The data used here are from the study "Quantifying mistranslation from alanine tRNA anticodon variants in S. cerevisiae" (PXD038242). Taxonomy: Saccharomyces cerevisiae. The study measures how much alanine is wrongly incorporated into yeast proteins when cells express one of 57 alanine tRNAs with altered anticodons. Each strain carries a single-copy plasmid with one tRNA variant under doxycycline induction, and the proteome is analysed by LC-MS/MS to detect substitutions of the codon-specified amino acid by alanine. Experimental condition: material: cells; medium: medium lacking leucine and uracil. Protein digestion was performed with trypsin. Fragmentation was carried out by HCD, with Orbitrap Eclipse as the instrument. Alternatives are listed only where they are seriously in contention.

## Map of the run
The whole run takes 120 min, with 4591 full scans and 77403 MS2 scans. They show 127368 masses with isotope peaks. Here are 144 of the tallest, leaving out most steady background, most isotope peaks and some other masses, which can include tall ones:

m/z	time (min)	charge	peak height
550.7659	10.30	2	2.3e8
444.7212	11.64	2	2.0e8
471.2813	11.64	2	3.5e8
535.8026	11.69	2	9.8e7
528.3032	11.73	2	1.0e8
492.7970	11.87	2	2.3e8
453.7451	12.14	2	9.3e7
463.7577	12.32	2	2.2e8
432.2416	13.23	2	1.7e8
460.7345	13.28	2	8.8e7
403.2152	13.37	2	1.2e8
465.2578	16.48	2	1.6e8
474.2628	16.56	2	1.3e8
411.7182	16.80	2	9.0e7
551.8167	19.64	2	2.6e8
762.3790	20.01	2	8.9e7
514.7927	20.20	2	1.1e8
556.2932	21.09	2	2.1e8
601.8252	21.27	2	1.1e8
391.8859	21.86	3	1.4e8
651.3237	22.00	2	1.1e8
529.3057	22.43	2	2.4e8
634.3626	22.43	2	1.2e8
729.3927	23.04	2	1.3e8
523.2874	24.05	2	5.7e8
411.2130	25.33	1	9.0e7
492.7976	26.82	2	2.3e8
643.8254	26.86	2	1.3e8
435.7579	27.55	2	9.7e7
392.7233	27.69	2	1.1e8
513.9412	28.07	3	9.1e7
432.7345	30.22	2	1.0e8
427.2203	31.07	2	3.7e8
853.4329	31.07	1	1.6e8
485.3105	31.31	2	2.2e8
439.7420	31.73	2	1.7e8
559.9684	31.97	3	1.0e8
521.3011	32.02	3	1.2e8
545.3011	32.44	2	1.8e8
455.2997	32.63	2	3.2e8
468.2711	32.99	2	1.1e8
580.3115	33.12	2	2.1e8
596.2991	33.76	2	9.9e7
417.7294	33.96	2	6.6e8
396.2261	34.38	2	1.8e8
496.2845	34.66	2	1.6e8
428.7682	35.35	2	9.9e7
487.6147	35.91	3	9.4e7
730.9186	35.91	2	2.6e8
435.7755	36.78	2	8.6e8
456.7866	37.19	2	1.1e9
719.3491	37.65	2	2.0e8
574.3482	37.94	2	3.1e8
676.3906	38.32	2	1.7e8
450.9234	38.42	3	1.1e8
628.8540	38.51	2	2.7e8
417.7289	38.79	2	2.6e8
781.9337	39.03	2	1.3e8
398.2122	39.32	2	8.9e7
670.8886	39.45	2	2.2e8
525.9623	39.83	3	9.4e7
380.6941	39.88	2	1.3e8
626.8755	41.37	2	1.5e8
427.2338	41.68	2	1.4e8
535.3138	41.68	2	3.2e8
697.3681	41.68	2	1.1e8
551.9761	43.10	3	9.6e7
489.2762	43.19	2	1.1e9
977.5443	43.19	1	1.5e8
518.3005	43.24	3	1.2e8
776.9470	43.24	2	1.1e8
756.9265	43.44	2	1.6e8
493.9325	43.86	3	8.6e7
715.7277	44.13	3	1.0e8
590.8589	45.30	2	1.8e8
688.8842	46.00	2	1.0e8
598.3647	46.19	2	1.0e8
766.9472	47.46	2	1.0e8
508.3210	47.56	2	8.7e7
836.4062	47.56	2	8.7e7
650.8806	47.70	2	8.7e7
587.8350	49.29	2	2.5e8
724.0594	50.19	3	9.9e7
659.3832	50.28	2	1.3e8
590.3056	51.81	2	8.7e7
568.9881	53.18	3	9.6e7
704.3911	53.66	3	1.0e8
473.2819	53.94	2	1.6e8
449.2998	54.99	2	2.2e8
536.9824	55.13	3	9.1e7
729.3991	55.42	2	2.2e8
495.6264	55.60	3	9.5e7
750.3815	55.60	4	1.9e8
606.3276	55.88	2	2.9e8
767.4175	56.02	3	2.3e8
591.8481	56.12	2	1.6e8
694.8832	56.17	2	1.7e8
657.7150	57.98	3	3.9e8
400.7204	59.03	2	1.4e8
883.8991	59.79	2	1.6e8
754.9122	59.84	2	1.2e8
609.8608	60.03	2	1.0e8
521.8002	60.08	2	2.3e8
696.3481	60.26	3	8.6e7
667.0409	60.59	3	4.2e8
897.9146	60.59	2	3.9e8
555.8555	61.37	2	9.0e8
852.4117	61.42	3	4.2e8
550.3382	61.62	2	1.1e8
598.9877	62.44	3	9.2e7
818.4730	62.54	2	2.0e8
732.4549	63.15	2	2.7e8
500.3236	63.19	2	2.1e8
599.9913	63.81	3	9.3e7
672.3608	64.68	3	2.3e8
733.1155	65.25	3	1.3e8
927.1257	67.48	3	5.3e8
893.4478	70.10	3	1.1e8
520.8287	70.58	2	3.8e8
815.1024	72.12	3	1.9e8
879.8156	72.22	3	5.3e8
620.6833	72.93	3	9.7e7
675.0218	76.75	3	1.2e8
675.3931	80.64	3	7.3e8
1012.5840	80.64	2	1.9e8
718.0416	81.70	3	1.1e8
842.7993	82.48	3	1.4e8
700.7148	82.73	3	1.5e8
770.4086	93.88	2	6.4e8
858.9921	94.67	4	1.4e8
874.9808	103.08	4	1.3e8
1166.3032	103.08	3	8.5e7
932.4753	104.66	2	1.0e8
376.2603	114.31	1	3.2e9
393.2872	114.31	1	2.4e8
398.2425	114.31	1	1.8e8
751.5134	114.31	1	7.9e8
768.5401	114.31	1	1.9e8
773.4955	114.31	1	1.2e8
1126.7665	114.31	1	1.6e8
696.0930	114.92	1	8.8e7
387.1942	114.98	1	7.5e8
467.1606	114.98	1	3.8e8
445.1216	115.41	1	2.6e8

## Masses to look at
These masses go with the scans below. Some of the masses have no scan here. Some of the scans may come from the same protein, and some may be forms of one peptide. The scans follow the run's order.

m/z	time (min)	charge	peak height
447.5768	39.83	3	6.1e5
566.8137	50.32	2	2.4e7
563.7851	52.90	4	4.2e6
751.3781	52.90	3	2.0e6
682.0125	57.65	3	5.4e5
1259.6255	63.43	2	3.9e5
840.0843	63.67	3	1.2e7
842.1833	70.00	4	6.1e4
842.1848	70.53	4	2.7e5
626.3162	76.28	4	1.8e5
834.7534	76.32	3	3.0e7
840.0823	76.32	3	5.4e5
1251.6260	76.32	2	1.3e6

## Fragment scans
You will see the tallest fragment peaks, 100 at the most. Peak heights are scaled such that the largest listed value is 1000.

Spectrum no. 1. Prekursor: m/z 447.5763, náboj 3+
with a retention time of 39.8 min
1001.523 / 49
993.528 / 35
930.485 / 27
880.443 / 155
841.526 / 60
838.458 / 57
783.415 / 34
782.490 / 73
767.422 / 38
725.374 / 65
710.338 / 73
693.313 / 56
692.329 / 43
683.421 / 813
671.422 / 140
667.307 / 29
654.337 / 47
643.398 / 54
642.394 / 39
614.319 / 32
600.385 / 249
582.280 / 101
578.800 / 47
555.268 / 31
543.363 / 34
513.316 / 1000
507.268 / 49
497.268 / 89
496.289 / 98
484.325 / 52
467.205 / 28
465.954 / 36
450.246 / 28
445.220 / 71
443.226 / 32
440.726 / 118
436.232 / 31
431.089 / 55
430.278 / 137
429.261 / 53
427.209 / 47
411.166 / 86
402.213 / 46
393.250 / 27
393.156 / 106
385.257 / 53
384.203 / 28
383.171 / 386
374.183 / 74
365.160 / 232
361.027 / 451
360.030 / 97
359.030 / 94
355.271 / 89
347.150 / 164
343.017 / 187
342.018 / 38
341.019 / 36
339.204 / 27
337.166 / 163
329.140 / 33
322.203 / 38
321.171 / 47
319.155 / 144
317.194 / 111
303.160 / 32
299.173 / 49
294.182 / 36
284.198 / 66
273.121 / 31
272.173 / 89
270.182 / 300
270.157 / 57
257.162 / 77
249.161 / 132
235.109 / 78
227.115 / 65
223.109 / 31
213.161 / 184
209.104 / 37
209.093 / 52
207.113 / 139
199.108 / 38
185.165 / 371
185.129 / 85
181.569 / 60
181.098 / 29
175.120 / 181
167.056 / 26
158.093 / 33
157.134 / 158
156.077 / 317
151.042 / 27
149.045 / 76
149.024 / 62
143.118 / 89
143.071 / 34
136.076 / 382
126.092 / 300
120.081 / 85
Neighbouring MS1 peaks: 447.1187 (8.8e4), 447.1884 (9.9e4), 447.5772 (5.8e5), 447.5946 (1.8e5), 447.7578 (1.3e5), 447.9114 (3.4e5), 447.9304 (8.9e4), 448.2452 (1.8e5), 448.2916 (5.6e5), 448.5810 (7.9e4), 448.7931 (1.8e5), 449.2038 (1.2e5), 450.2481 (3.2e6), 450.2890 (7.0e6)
Potential peptides: {"IAYIK(+42.01)QHAFAH": 0.99}
From: Elongation factor 3A (YEF3, P16521) (or a close relative)
Labelled peaks: 120.081 imm(F), 126.092 imm(K(ac)-NH3), 136.076 imm(Y), 143.118 imm(K(ac)), 156.077 y1, 157.134 a2, 185.129 b2, 209.104 y2-H2O, 227.115 y2, 374.183 y3, 427.209 y4-H2O, 440.726 y7++, 445.220 y4, 497.268 y8++, 578.800 y9++, 582.280 y5, 614.319 y10++, 693.313 y6-NH3, 710.338 y6, 880.443 y7, 993.528 y8

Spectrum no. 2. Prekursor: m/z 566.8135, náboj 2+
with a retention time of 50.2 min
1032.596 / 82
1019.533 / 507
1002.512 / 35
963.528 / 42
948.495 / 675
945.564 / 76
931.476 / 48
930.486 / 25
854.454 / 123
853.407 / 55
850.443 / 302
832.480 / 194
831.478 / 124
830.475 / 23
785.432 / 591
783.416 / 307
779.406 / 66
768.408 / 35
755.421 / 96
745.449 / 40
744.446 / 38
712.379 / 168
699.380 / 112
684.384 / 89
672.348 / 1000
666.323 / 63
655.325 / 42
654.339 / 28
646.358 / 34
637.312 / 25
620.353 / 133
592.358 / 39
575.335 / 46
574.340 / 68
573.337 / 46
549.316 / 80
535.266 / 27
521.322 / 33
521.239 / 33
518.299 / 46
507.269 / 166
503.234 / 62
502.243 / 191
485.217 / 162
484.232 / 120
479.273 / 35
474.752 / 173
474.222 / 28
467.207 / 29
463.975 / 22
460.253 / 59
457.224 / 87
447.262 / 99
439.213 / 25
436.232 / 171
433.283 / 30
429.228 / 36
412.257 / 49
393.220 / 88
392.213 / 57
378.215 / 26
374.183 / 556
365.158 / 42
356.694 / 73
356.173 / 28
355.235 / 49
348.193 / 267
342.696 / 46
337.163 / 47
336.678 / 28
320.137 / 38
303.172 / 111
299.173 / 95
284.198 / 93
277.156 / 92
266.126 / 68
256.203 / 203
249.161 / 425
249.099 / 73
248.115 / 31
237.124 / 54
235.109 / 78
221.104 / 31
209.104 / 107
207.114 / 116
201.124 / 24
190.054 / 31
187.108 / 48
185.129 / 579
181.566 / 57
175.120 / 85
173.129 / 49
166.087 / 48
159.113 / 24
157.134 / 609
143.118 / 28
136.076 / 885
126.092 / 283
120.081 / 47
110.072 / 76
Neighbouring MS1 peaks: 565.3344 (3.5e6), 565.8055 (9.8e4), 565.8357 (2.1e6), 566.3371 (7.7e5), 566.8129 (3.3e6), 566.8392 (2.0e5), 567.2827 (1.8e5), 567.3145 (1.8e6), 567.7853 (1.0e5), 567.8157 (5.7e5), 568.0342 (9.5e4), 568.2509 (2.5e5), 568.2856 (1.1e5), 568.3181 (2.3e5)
Compared with scan 1, this peptide measures about 208.09 Da lighter. Recurring here: scan 1's b2. Moved by the same mass: scan 1's y3 to 166.087 (y1 here), y4 to 237.124 (y2 here), y5 to 374.183 (y3 here), y6 to 502.243 (y4 here), y7 to 672.348 (y5 here).
Potential peptides: {"IAYIK(+42.01)QHAF": 0.99}
From: Elongation factor 3A (YEF3, P16521) (or a close relative)
Labelled peaks: 110.072 imm(H), 120.081 imm(F), 126.092 imm(K(ac)-NH3), 136.076 imm(Y), 143.118 imm(K(ac)), 157.134 a2, 166.087 y1, 185.129 b2, 207.114 int(AY-CO), 209.104 int(HA), 235.109 int(AY), 237.124 y2, 249.161 int(YI-CO), 256.203 int(IK(+42.01)-CO), 266.126 int(QH), 277.156 int(YI), 284.198 int(IK(+42.01)), 299.173 int(K(+42.01)Q), 336.678 y5++, 337.163 int(QHA), 348.193 b3, 356.173 y3-H2O, 374.183 y3, 393.220 y6++, 412.257 int(IK(+42.01)Q), 436.232 int(K(+42.01)QH), 447.262 int(YIK(+42.01)), 474.752 y7++, 484.232 y4-H2O, 485.217 y4-NH3, 502.243 y4, 507.269 int(K(+42.01)QHA), 518.299 int(AYIK(+42.01)), 549.316 int(IK(+42.01)QH), 655.325 y5-NH3, 672.348 y5, 768.408 y6-NH3, 785.432 y6, 931.476 y7-NH3, 948.495 y7, 1002.512 y8-NH3, 1019.533 y8

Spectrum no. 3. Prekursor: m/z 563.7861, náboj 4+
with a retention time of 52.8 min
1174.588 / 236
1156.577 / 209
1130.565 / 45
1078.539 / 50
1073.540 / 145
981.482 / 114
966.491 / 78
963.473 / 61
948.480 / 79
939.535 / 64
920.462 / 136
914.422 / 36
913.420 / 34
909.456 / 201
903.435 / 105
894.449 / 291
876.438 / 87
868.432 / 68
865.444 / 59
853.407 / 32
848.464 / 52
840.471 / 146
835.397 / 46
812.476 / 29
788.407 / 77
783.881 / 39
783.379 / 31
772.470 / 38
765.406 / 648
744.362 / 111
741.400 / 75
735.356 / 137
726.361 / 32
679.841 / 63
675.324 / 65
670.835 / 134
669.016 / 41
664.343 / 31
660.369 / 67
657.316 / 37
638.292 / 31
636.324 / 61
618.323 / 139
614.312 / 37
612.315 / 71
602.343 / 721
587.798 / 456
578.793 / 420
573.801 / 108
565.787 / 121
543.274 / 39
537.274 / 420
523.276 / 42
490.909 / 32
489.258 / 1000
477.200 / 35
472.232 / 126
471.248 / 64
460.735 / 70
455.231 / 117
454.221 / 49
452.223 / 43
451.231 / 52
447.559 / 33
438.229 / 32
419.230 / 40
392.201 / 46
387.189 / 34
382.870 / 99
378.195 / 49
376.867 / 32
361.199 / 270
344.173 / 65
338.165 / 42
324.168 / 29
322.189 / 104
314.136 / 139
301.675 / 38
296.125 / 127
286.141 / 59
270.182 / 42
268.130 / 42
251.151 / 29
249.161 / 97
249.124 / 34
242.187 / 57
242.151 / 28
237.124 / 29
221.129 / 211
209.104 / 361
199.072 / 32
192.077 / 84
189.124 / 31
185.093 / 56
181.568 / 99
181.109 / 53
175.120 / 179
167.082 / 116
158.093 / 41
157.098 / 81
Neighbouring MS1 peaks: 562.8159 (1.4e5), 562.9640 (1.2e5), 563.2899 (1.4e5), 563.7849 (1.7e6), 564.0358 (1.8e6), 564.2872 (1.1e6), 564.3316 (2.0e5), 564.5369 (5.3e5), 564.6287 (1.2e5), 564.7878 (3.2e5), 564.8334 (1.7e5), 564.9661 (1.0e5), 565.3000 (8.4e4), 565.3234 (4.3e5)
Potential peptides: {"AHIESHLDK(+42.01)TPSEYIQWR": 0.99}
From: Elongation factor 3A (YEF3, P16521) (or a close relative)
Labelled peaks: 157.098 int(PS-CO), 158.093 y1-NH3, 167.082 int(PS-H2O), 175.120 y1, 181.109 a2, 185.093 int(PS), 209.104 b2, 242.151 int(IQ), 251.151 int(HI), 286.141 int(DK(+42.01)), 296.125 int(PSE-H2O), 301.675 y4++, 314.136 int(PSE), 322.189 b3, 338.165 b6++, 344.173 y2-NH3, 361.199 y2, 387.189 int(DK(+42.01)T), 392.201 b10+++, 451.231 b4, 452.223 b8++, 471.248 y3-H2O, 472.232 y3-NH3, 477.200 int(PSEY), 489.258 y3, 537.274 b9++, 578.793 b10-H2O++, 587.798 b10++, 602.343 y4, 636.324 b11++, 657.316 b6-H2O, 670.835 b12-H2O++, 675.324 b6, 679.841 b12++, 735.356 b13-H2O++, 744.362 b13++, 765.406 y5, 788.407 b7, 876.438 y6-H2O, 894.449 y6, 903.435 b8, 963.473 y7-H2O, 981.482 y7, 1073.540 b9, 1078.539 y8, 1156.577 b10-H2O, 1174.588 b10

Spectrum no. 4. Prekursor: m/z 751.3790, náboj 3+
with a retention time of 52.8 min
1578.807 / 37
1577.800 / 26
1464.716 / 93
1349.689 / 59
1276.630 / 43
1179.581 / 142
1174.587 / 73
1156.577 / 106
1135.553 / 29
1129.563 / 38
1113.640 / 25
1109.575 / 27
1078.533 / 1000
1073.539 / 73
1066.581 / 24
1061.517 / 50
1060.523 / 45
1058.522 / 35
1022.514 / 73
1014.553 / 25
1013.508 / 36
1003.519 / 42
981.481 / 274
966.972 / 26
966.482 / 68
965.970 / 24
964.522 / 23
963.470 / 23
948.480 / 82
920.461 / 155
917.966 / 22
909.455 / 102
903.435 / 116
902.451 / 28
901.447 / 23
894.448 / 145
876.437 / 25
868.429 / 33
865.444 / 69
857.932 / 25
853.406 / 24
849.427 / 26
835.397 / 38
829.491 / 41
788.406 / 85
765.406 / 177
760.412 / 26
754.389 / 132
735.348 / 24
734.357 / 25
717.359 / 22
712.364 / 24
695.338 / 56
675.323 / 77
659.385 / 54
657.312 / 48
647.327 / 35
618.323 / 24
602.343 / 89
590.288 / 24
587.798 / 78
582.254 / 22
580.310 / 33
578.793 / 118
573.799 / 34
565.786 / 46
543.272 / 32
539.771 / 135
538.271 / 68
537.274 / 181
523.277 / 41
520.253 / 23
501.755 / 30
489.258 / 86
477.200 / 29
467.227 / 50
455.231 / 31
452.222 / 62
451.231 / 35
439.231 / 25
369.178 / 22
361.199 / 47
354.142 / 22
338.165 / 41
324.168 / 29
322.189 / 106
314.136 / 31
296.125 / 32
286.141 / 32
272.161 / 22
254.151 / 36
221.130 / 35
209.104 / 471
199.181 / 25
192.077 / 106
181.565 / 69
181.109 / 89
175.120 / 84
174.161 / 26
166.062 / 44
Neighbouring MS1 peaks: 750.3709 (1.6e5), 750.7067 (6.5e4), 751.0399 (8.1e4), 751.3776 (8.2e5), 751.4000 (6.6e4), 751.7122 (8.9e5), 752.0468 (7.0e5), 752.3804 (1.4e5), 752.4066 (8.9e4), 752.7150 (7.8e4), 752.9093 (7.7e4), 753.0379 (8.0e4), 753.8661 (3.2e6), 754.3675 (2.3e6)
Same neutral mass as scan 3, in a different charge state and at about the same time. Recurring here: scan 3's y1, y2, y3, y4, y5, y6, y7 and y8.
Potential peptides: {"AHIESHLDK(+42.01)TPSEYIQWR": 0.99}
From: Elongation factor 3A (YEF3, P16521) (or a close relative)
Labelled peaks: 175.120 y1, 181.109 a2, 209.104 b2, 254.151 int(K(+42.01)T-H2O), 272.161 int(K(+42.01)T), 286.141 int(DK(+42.01)), 296.125 int(PSE-H2O), 314.136 int(PSE), 322.189 b3, 338.165 b6++, 354.142 int(ESH), 361.199 y2, 451.231 b4, 452.222 b8++, 467.227 int(HIES), 477.200 int(PSEY), 489.258 y3, 520.253 b5-H2O, 537.274 b9++, 539.771 y8++, 578.793 b10-H2O++, 587.798 b10++, 590.288 int(PSEYI), 602.343 y4, 647.327 a6, 657.312 b6-H2O, 675.323 b6, 760.412 a7, 765.406 y5, 788.406 b7, 849.427 y13-NH3++, 857.932 y13++, 876.437 y6-H2O, 894.448 y6, 901.447 y14++, 903.435 b8, 963.470 y7-H2O, 965.970 y15++, 981.481 y7, 1013.508 y16-H2O++, 1022.514 y16++, 1060.523 y8-H2O, 1061.517 y8-NH3, 1073.539 b9, 1078.533 y8, 1156.577 b10-H2O, 1174.587 b10, 1179.581 y9, 1349.689 y10, 1464.716 y11, 1577.800 y12, 1578.807 y12 M+1

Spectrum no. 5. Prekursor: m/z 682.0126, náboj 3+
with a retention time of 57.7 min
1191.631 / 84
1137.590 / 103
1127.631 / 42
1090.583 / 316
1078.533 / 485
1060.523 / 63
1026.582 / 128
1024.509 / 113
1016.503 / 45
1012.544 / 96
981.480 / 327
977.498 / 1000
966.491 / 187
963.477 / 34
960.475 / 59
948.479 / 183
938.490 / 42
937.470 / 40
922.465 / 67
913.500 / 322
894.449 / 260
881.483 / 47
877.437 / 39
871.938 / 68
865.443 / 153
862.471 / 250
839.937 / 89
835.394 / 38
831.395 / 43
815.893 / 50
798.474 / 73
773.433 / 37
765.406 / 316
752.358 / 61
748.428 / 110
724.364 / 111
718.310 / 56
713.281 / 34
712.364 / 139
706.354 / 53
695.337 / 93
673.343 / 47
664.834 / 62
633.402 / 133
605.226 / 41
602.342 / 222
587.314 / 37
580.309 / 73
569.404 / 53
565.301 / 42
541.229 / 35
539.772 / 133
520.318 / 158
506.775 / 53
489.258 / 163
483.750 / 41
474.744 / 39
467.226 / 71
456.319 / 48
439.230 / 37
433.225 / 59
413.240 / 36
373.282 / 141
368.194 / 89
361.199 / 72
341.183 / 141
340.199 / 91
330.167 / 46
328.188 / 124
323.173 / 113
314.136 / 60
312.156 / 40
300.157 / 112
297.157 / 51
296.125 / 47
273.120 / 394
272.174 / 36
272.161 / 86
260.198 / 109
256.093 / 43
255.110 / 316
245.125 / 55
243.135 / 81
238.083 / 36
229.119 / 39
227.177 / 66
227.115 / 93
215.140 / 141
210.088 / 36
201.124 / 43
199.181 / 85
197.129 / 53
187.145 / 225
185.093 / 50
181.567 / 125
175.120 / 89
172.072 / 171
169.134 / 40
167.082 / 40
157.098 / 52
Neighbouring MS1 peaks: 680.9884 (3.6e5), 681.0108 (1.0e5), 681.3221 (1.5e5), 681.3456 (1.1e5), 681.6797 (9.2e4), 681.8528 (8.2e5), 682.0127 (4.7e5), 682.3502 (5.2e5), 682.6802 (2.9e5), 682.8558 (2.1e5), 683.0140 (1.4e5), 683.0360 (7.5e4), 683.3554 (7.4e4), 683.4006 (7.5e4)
Relative to scan 4, this peptide measures about 208.10 Da lighter. Shared peaks include scan 4's y2, y3, y4, y5, y6, y7, y8 and y8++. Shifted by that mass: that scan's b4 to 243.135 (b2 here), b6 to 467.226 (b4 here), b7 to 580.309 (b5 here), b8 to 695.337 (b6 here), b9 to 865.443 (b7 here).
Potential peptides: {"IESHLDK(+42.01)TPSEYIQWR": 0.99}
From: Elongation factor 3A (YEF3, P16521) (or a close relative)
Labelled peaks: 175.120 y1, 215.140 a2, 243.135 b2, 296.125 int(PSE-H2O), 312.156 b3-H2O, 314.136 int(PSE), 330.167 b3, 361.199 y2, 433.225 b7++, 439.230 a4, 467.226 b4, 474.744 b8-H2O++, 483.750 b8++, 489.258 y3, 539.772 y8++, 580.309 b5, 602.342 y4, 695.337 b6, 765.406 y5, 865.443 b7, 894.449 y6, 938.490 a8, 948.479 b8-H2O, 963.477 y7-H2O, 966.491 b8, 981.480 y7, 1060.523 y8-H2O, 1078.533 y8

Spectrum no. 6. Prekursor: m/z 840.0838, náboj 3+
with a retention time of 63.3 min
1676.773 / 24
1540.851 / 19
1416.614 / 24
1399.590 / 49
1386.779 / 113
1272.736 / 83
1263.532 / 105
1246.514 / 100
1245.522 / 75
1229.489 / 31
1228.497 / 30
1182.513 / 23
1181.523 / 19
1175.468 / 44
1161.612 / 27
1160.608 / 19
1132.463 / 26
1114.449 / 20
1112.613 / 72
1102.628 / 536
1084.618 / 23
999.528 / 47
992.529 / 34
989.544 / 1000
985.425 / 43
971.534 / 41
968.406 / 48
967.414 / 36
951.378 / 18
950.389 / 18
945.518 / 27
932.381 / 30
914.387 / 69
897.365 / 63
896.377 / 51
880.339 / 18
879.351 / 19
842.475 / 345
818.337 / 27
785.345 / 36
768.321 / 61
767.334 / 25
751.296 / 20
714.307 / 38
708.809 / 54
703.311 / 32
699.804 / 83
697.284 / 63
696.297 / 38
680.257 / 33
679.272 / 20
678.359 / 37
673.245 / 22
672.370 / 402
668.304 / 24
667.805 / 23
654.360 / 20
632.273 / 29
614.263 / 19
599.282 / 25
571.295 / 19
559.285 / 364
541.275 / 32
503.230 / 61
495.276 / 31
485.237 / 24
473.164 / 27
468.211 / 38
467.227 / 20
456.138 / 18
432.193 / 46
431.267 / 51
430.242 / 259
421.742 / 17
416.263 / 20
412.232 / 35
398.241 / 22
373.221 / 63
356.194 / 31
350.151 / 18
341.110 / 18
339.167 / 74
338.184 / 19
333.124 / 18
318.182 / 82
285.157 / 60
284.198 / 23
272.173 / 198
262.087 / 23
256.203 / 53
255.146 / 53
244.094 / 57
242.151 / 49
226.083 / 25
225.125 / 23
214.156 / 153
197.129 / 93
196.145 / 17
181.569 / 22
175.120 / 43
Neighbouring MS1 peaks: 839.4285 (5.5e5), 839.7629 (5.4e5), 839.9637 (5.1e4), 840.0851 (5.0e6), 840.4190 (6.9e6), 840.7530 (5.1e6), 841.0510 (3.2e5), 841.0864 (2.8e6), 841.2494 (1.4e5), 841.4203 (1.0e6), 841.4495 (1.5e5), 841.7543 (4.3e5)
Potential peptides: {"QINENDAEAM(+15.99)NK(+42.01)IFK(+42.01)IEGTPR": 0.90}
From: Elongation factor 3A (YEF3, P16521) (or a close relative)
Labelled peaks: 175.120 y1, 214.156 a2, 225.125 b2-NH3, 226.083 int(NE-H2O), 242.151 b2, 244.094 int(NE), 255.146 y2-NH3, 256.203 int(K(+42.01)I-CO), 262.087 int(M(+15.99)N), 272.173 y2, 284.198 int(K(+42.01)I), 285.157 int(NK(+42.01)), 318.182 int(FK(+42.01)), 333.124 int(AM(+15.99)N), 338.184 b3-H2O, 339.167 b3-NH3, 356.194 b3, 373.221 y3, 398.241 int(NK(+42.01)I), 412.232 y4-H2O, 421.742 y7++, 430.242 y4, 431.267 int(K(+42.01)IF), 432.193 int(M(+15.99)NK(+42.01)), 467.227 b4-H2O, 468.211 b4-NH3, 473.164 int(NEND), 485.237 b4, 495.276 y8++, 503.230 int(AM(+15.99)NK(+42.01)), 541.275 y5-H2O, 559.285 y5, 599.282 b5, 654.360 y6-H2O, 672.370 y6, 696.297 b6-H2O, 697.284 b6-NH3, 699.804 b12-H2O++, 708.809 b12++, 714.307 b6, 767.334 b7-H2O, 768.321 b7-NH3, 785.345 b7, 842.475 y7, 896.377 b8-H2O, 897.365 b8-NH3, 914.387 b8, 967.414 b9-H2O, 968.406 b9-NH3, 971.534 y8-H2O, 985.425 b9, 989.544 y8, 1084.618 y9-H2O, 1102.628 y9, 1114.449 b10-H2O, 1132.463 b10, 1182.513 b11-CH4SO, 1228.497 b11-H2O, 1229.489 b11-NH3, 1246.514 b11, 1272.736 y10, 1386.779 y11, 1399.590 b12-NH3, 1416.614 b12, 1540.851 y13-CH4SO, 1676.773 b14

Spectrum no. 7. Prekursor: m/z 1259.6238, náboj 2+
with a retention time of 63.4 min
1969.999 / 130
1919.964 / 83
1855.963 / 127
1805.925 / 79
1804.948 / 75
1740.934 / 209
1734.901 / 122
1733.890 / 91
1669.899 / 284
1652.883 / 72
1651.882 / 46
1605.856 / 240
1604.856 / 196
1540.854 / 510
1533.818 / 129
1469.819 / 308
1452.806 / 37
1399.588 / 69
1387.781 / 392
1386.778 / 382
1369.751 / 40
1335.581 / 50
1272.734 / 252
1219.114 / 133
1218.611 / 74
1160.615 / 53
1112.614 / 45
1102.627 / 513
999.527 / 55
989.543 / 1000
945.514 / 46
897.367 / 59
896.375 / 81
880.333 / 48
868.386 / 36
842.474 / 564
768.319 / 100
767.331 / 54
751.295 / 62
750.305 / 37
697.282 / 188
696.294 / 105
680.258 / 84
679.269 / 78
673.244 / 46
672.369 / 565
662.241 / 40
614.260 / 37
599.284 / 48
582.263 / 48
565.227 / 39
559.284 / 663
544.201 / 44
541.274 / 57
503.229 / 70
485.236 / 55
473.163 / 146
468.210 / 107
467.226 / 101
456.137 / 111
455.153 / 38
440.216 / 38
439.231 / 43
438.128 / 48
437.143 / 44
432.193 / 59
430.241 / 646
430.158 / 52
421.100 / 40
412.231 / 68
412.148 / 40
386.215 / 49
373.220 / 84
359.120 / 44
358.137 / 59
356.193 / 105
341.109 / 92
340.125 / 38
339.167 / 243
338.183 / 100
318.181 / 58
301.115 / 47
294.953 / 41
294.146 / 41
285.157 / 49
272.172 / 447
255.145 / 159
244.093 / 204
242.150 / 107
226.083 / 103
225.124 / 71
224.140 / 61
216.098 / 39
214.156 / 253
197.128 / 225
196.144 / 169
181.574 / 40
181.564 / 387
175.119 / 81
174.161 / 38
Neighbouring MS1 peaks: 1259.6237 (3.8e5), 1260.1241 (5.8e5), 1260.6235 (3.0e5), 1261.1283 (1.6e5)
Same neutral mass as scan 6, at another charge and at about the same time. Recurring here: that scan's y4, y5, y6, y7, y8, y9, y10 and y11.
Potential peptides: {"QINENDAEAM(+15.99)NK(+42.01)IFK(+42.01)IEGTPR": 0.90}
From: Elongation factor 3A (YEF3, P16521) (or a close relative)
Labelled peaks: 175.119 y1, 214.156 a2, 216.098 int(NE-CO), 224.140 b2-H2O, 225.124 b2-NH3, 226.083 int(NE-H2O), 242.150 b2, 244.093 int(NE), 255.145 y2-NH3, 272.172 y2, 285.157 int(NK(+42.01)), 301.115 int(NDA), 318.181 int(FK(+42.01)), 338.183 b3-H2O, 339.167 b3-NH3, 340.125 int(NEN-H2O), 341.109 int(END-H2O), 356.193 b3, 358.137 int(NEN), 359.120 int(END), 373.220 y3, 412.231 y4-H2O, 430.158 int(ENDA), 430.241 y4, 432.193 int(M(+15.99)NK(+42.01)), 467.226 b4-H2O, 468.210 b4-NH3, 473.163 int(NEND), 485.236 b4, 503.229 int(AM(+15.99)NK(+42.01)), 541.274 y5-H2O, 559.284 y5, 599.284 b5, 672.369 y6, 696.294 b6-H2O, 697.282 b6-NH3, 767.331 b7-H2O, 768.319 b7-NH3, 842.474 y7, 896.375 b8-H2O, 897.367 b8-NH3, 989.543 y8, 1102.627 y9, 1272.734 y10, 1369.751 y11-NH3, 1386.778 y11, 1387.781 y11 M+1, 1399.588 b12-NH3, 1469.819 y12-CH4SO, 1533.818 y12, 1540.854 y13-CH4SO, 1604.856 y13, 1605.856 y13 M+1, 1669.899 y14-CH4SO, 1733.890 y14, 1734.901 y14 M+1, 1740.934 y15-CH4SO, 1855.963 y16-CH4SO, 1919.964 y16, 1969.999 y17-CH4SO

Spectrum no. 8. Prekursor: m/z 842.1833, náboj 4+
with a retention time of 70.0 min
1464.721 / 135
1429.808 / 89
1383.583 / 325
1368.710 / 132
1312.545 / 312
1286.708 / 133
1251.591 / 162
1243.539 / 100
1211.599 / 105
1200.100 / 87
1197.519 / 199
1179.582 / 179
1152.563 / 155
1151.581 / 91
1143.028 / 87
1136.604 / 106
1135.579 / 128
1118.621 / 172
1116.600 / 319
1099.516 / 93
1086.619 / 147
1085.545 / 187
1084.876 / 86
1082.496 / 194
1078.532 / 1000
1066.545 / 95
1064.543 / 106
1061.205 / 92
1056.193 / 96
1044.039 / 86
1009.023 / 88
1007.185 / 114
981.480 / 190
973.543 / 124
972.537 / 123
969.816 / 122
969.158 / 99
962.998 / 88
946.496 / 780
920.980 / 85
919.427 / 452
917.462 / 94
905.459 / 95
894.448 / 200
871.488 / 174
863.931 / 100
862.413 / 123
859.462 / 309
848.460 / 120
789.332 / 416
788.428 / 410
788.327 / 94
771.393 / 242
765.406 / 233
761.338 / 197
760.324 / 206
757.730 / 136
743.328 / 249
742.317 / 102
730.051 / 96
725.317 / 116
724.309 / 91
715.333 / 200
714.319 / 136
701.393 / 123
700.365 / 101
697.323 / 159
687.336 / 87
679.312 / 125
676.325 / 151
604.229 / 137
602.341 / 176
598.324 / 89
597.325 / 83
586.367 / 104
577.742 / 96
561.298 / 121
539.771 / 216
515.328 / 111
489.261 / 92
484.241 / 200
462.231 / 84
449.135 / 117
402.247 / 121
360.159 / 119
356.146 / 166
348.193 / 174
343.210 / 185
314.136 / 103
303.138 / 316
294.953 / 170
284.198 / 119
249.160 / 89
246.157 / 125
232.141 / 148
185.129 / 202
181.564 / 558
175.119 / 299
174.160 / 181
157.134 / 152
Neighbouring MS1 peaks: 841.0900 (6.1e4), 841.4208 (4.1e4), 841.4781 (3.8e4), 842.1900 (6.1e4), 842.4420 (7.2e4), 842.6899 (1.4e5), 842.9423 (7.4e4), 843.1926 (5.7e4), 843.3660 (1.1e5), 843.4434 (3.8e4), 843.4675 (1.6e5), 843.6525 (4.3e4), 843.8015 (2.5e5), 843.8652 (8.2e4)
Against scan 3, the neutral mass is about 1113.59 Da heavier. Recurring here: scan 3's y1, y3, y4, y5, y6, y7 and y8. Moved by the same mass, divided by the ion's charge: scan 3's b8++ to 1009.023 (b17++ here).
Potential peptides: {"IAYIK(+42.01)QHAFAHIESHLDK(+42.01)TPSEYIQWR": 0.85}
From: Elongation factor 3A (YEF3, P16521) (or a close relative)
Labelled peaks: 157.134 a2, 175.119 y1, 185.129 b2, 314.136 int(PSE), 348.193 b3, 484.241 int(DK(+42.01)TP), 489.261 y3, 539.771 y8++, 602.341 y4, 765.406 y5, 894.448 y6, 969.158 y23+++, 981.480 y7, 1009.023 b17++, 1061.205 y25+++, 1064.543 b26+++, 1078.532 y8, 1084.876 y26+++, 1135.579 b19-H2O++, 1179.582 y9, 1200.100 y19++, 1464.721 y11

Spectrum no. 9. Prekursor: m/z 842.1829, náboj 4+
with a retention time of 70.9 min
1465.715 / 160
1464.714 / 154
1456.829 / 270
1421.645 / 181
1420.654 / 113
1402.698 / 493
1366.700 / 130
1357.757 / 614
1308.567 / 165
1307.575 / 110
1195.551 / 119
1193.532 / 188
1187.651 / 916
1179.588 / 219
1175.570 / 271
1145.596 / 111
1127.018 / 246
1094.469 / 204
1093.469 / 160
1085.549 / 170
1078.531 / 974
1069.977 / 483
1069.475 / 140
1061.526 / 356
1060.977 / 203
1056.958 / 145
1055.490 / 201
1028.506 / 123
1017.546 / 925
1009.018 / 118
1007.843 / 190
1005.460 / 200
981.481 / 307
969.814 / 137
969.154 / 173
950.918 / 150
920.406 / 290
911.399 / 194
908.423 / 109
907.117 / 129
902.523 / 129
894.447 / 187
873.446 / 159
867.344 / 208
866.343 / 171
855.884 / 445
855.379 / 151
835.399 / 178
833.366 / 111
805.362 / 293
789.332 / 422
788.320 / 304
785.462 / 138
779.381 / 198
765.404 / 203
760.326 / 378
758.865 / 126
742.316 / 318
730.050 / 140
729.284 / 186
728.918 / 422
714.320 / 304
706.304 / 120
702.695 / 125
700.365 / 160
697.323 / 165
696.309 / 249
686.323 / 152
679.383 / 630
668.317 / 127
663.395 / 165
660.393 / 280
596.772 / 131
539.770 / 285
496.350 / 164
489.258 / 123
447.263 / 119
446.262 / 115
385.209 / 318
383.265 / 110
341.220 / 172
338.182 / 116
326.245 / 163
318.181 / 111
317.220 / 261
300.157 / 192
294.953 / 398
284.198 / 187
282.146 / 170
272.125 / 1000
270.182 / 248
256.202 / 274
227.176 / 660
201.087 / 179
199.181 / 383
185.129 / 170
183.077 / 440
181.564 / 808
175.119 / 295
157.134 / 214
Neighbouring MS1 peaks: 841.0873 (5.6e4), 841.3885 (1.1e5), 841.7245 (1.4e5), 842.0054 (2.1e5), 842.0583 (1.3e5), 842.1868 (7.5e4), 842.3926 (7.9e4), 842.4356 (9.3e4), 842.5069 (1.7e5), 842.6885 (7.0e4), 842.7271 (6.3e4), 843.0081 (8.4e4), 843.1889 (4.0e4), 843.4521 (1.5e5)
Potential peptides: {"IAYIK(+42.01)QHAFAHIESHLDK(+42.01)TPSEYIQWR": 0.30}
From: Elongation factor 3A (YEF3, P16521) (or a close relative), if the peptide is right
Labelled peaks: 157.134 a2, 175.119 y1, 185.129 b2, 489.258 y3, 539.770 y8++, 765.404 y5, 894.447 y6, 969.154 y23+++, 981.481 y7, 1009.018 b17++, 1078.531 y8, 1085.549 b18-NH3++, 1179.588 y9, 1464.714 y11, 1465.715 y11 M+1

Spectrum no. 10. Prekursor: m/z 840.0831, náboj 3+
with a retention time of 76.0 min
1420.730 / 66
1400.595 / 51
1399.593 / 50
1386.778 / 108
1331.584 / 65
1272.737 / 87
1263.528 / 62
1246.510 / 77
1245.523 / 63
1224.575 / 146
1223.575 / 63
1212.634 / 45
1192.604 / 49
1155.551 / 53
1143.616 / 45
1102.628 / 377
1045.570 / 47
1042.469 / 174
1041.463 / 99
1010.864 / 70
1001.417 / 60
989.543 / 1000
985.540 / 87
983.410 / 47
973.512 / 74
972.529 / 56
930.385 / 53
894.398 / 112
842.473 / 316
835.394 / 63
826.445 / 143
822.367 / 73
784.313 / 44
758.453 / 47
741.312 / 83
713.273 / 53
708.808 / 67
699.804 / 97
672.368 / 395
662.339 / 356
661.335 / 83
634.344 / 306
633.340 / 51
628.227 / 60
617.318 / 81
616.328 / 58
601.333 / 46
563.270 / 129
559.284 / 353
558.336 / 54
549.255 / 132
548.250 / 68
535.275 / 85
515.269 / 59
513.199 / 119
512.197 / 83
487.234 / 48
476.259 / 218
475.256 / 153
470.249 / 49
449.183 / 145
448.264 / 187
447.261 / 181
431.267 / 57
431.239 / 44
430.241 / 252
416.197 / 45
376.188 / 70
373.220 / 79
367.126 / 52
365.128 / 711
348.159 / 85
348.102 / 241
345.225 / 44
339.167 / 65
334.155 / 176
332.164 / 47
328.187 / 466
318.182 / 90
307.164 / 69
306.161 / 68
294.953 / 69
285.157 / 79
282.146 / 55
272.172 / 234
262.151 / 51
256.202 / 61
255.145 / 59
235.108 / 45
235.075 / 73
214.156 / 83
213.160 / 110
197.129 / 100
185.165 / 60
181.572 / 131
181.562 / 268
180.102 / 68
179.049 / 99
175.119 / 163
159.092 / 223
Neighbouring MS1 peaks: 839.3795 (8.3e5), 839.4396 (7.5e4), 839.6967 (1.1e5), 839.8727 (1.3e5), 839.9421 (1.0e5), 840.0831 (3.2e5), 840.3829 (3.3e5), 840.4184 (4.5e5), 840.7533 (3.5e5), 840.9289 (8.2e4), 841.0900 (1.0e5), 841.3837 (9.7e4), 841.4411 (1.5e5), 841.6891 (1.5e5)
The same precursor as scan 6, but 13 min later. Shared peaks include scan 6's y4, y5, y6, y7, y8, y9, y10 and y11.
Potential peptides: {"QINENDAEAM(+15.99)NK(+42.01)IFK(+42.01)IEGTPR": 0.90}
From: Elongation factor 3A (YEF3, P16521) (or a close relative)
Labelled peaks: 175.119 y1, 214.156 a2, 255.145 y2-NH3, 272.172 y2, 339.167 b3-NH3, 373.220 y3, 430.241 y4, 431.267 int(K(+42.01)IF), 559.284 y5, 672.368 y6, 699.804 b12-H2O++, 708.808 b12++, 842.473 y7, 989.543 y8, 1102.628 y9, 1246.510 b11, 1272.737 y10, 1386.778 y11, 1399.593 b12-NH3, 1400.595 b12-NH3 M+1

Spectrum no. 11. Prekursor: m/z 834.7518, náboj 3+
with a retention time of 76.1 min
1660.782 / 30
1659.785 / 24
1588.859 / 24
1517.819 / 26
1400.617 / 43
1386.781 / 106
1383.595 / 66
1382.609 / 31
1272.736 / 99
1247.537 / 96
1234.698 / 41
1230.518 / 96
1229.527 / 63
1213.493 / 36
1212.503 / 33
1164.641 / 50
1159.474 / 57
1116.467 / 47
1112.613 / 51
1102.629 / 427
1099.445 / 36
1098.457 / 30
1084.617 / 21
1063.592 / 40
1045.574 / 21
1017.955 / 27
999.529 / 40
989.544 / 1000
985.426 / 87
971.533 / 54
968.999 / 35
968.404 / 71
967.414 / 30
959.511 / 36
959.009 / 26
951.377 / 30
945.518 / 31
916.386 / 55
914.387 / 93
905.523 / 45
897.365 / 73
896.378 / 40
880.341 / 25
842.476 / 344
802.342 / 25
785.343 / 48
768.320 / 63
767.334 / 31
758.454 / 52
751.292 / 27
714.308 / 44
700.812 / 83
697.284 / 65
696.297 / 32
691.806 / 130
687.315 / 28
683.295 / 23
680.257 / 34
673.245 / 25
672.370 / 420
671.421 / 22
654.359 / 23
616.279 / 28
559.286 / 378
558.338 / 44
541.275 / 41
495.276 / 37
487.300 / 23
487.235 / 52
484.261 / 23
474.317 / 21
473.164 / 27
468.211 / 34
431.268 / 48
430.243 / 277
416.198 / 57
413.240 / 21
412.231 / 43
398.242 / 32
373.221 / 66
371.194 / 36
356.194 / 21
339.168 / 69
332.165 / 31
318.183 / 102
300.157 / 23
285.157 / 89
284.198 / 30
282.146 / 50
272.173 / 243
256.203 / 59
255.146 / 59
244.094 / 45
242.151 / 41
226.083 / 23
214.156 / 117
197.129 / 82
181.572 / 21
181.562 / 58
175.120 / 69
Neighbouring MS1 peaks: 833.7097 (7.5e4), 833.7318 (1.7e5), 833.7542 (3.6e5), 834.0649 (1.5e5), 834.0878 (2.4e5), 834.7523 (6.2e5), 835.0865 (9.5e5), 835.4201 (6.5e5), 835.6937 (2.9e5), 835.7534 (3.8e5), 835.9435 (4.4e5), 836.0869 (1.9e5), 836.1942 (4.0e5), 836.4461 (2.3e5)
Relative to scan 10, the neutral mass is about 15.99 Da lighter. Shared peaks include scan 10's y4, y5, y6, y7, y8, y9, y10 and y11. Moved by the same mass, divided by the ion's charge: that scan's b11 to 1230.518, b12++ to 700.812.
Potential peptides: {"QINENDAEAMNK(+42.01)IFK(+42.01)IEGTPR": 0.90}
From: Elongation factor 3A (YEF3, P16521) (or a close relative)
Labelled peaks: 175.120 y1, 214.156 a2, 226.083 int(NE-H2O), 242.151 b2, 244.094 int(NE), 255.146 y2-NH3, 256.203 int(K(+42.01)I-CO), 272.173 y2, 282.146 int(IEG-H2O), 284.198 int(K(+42.01)I), 285.157 int(NK(+42.01)), 300.157 int(IEG), 318.183 int(FK(+42.01)), 339.168 b3-NH3, 356.194 b3, 373.221 y3, 398.242 int(NK(+42.01)I), 412.231 y4-H2O, 413.240 int(K(+42.01)IE), 416.198 int(MNK(+42.01)), 430.243 y4, 431.268 int(K(+42.01)IF), 468.211 b4-NH3, 473.164 int(NEND), 487.235 int(AMNK(+42.01)), 495.276 y8++, 541.275 y5-H2O, 559.286 y5, 654.359 y6-H2O, 672.370 y6, 691.806 b12-H2O++, 696.297 b6-H2O, 697.284 b6-NH3, 700.812 b12++, 714.308 b6, 767.334 b7-H2O, 768.320 b7-NH3, 785.343 b7, 842.476 y7, 896.378 b8-H2O, 897.365 b8-NH3, 914.387 b8, 967.414 b9-H2O, 968.404 b9-NH3, 971.533 y8-H2O, 985.426 b9, 989.544 y8, 1084.617 y9-H2O, 1098.457 b10-H2O, 1099.445 b10-NH3, 1102.629 y9, 1116.467 b10, 1212.503 b11-H2O, 1213.493 b11-NH3, 1230.518 b11, 1272.736 y10, 1382.609 b12-H2O, 1383.595 b12-NH3, 1386.781 y11, 1400.617 b12, 1517.819 y12, 1588.859 y13, 1660.782 b14

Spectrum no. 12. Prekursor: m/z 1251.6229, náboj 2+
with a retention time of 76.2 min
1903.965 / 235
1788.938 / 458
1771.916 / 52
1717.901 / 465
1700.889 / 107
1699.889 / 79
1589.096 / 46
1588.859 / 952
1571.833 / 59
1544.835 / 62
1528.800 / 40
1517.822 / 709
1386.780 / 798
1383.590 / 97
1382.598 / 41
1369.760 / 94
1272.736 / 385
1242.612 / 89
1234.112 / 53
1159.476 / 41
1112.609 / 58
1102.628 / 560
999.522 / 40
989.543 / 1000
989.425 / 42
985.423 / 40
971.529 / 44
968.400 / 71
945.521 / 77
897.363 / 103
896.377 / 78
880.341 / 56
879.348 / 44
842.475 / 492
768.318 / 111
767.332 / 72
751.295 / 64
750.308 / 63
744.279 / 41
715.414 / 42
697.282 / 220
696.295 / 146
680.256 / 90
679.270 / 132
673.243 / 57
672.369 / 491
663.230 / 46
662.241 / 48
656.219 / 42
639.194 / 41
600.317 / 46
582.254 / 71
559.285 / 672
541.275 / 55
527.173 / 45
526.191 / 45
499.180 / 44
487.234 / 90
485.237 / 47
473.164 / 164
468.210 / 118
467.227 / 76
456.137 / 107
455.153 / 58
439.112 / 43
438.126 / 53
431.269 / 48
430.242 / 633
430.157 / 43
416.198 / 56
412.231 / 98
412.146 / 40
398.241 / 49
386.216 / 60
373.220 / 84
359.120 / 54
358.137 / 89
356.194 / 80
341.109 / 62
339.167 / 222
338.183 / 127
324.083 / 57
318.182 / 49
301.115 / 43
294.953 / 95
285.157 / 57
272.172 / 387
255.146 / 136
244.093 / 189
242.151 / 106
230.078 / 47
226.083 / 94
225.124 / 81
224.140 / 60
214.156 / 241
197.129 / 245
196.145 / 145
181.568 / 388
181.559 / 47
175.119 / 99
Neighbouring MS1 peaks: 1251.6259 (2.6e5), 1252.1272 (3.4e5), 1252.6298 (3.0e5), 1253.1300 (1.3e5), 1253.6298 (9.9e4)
Same neutral mass as scan 11, in a different charge state and at about the same time. The peaks in common include scan 11's y6, y7, y8, y9, y10, y11, y12 and y13.
Potential peptides: {"QINENDAEAMNK(+42.01)IFK(+42.01)IEGTPR": 0.90}
From: Elongation factor 3A (YEF3, P16521) (or a close relative)
Labelled peaks: 175.119 y1, 214.156 a2, 224.140 b2-H2O, 225.124 b2-NH3, 226.083 int(NE-H2O), 230.078 int(ND), 242.151 b2, 244.093 int(NE), 255.146 y2-NH3, 272.172 y2, 285.157 int(NK(+42.01)), 301.115 int(NDA), 318.182 int(FK(+42.01)), 338.183 b3-H2O, 339.167 b3-NH3, 341.109 int(END-H2O), 356.194 b3, 358.137 int(NEN), 359.120 int(END), 373.220 y3, 398.241 int(NK(+42.01)I), 412.231 y4-H2O, 416.198 int(MNK(+42.01)), 430.157 int(ENDA), 430.242 y4, 431.269 int(K(+42.01)IF), 467.227 b4-H2O, 468.210 b4-NH3, 473.164 int(NEND), 485.237 b4, 487.234 int(AMNK(+42.01)), 541.275 y5-H2O, 559.285 y5, 582.254 b5-NH3, 672.369 y6, 696.295 b6-H2O, 697.282 b6-NH3, 767.332 b7-H2O, 768.318 b7-NH3, 842.475 y7, 896.377 b8-H2O, 897.363 b8-NH3, 968.400 b9-NH3, 971.529 y8-H2O, 985.423 b9, 989.543 y8, 1102.628 y9, 1242.612 precursor-H2O++, 1272.736 y10, 1369.760 y11-NH3, 1382.598 b12-H2O, 1383.590 b12-NH3, 1386.780 y11, 1517.822 y12, 1571.833 y13-NH3, 1588.859 y13, 1699.889 y14-H2O, 1700.889 y14-H2O M+1, 1717.901 y14, 1771.916 y15-NH3, 1788.938 y15, 1903.965 y16

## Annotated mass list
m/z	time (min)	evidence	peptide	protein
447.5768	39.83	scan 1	IAYIK(+42.01)QHAFAH	YEF3 (or a close relative)
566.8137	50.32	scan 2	IAYIK(+42.01)QHAF	YEF3 (or a close relative)
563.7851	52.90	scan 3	AHIESHLDK(+42.01)TPSEYIQWR	YEF3 (or a close relative)
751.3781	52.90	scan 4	AHIESHLDK(+42.01)TPSEYIQWR	YEF3 (or a close relative)
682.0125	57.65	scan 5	IESHLDK(+42.01)TPSEYIQWR	YEF3 (or a close relative)
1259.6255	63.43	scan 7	QINENDAEAM(+15.99)NK(+42.01)IFK(+42.01)IEGTPR	YEF3 (or a close relative)
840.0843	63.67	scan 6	QINENDAEAM(+15.99)NK(+42.01)IFK(+42.01)IEGTPR	YEF3 (or a close relative)
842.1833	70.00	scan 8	IAYIK(+42.01)QHAFAHIESHLDK(+42.01)TPSEYIQWR	YEF3 (or a close relative)
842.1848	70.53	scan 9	IAYIK(+42.01)QHAFAHIESHLDK(+42.01)TPSEYIQWR (only a guess)	YEF3 (or a close relative), if the peptide is right
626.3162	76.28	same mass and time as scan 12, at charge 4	QINENDAEAMNK(+42.01)IFK(+42.01)IEGTPR	YEF3 (or a close relative)
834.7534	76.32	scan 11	QINENDAEAMNK(+42.01)IFK(+42.01)IEGTPR	YEF3 (or a close relative)
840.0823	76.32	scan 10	QINENDAEAM(+15.99)NK(+42.01)IFK(+42.01)IEGTPR	YEF3 (or a close relative)
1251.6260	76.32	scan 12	QINENDAEAMNK(+42.01)IFK(+42.01)IEGTPR	YEF3 (or a close relative)

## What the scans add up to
- Scans 1, 2, 3, 4, 5, 6, 7, 8, 10, 11 and 12: 6 peptides of Elongation factor 3A (YEF3, P16521). These scans cover residues 733-759 and 775-795 of its 1044 residues. Each could also come from a close relative. Scan 9 may belong here too.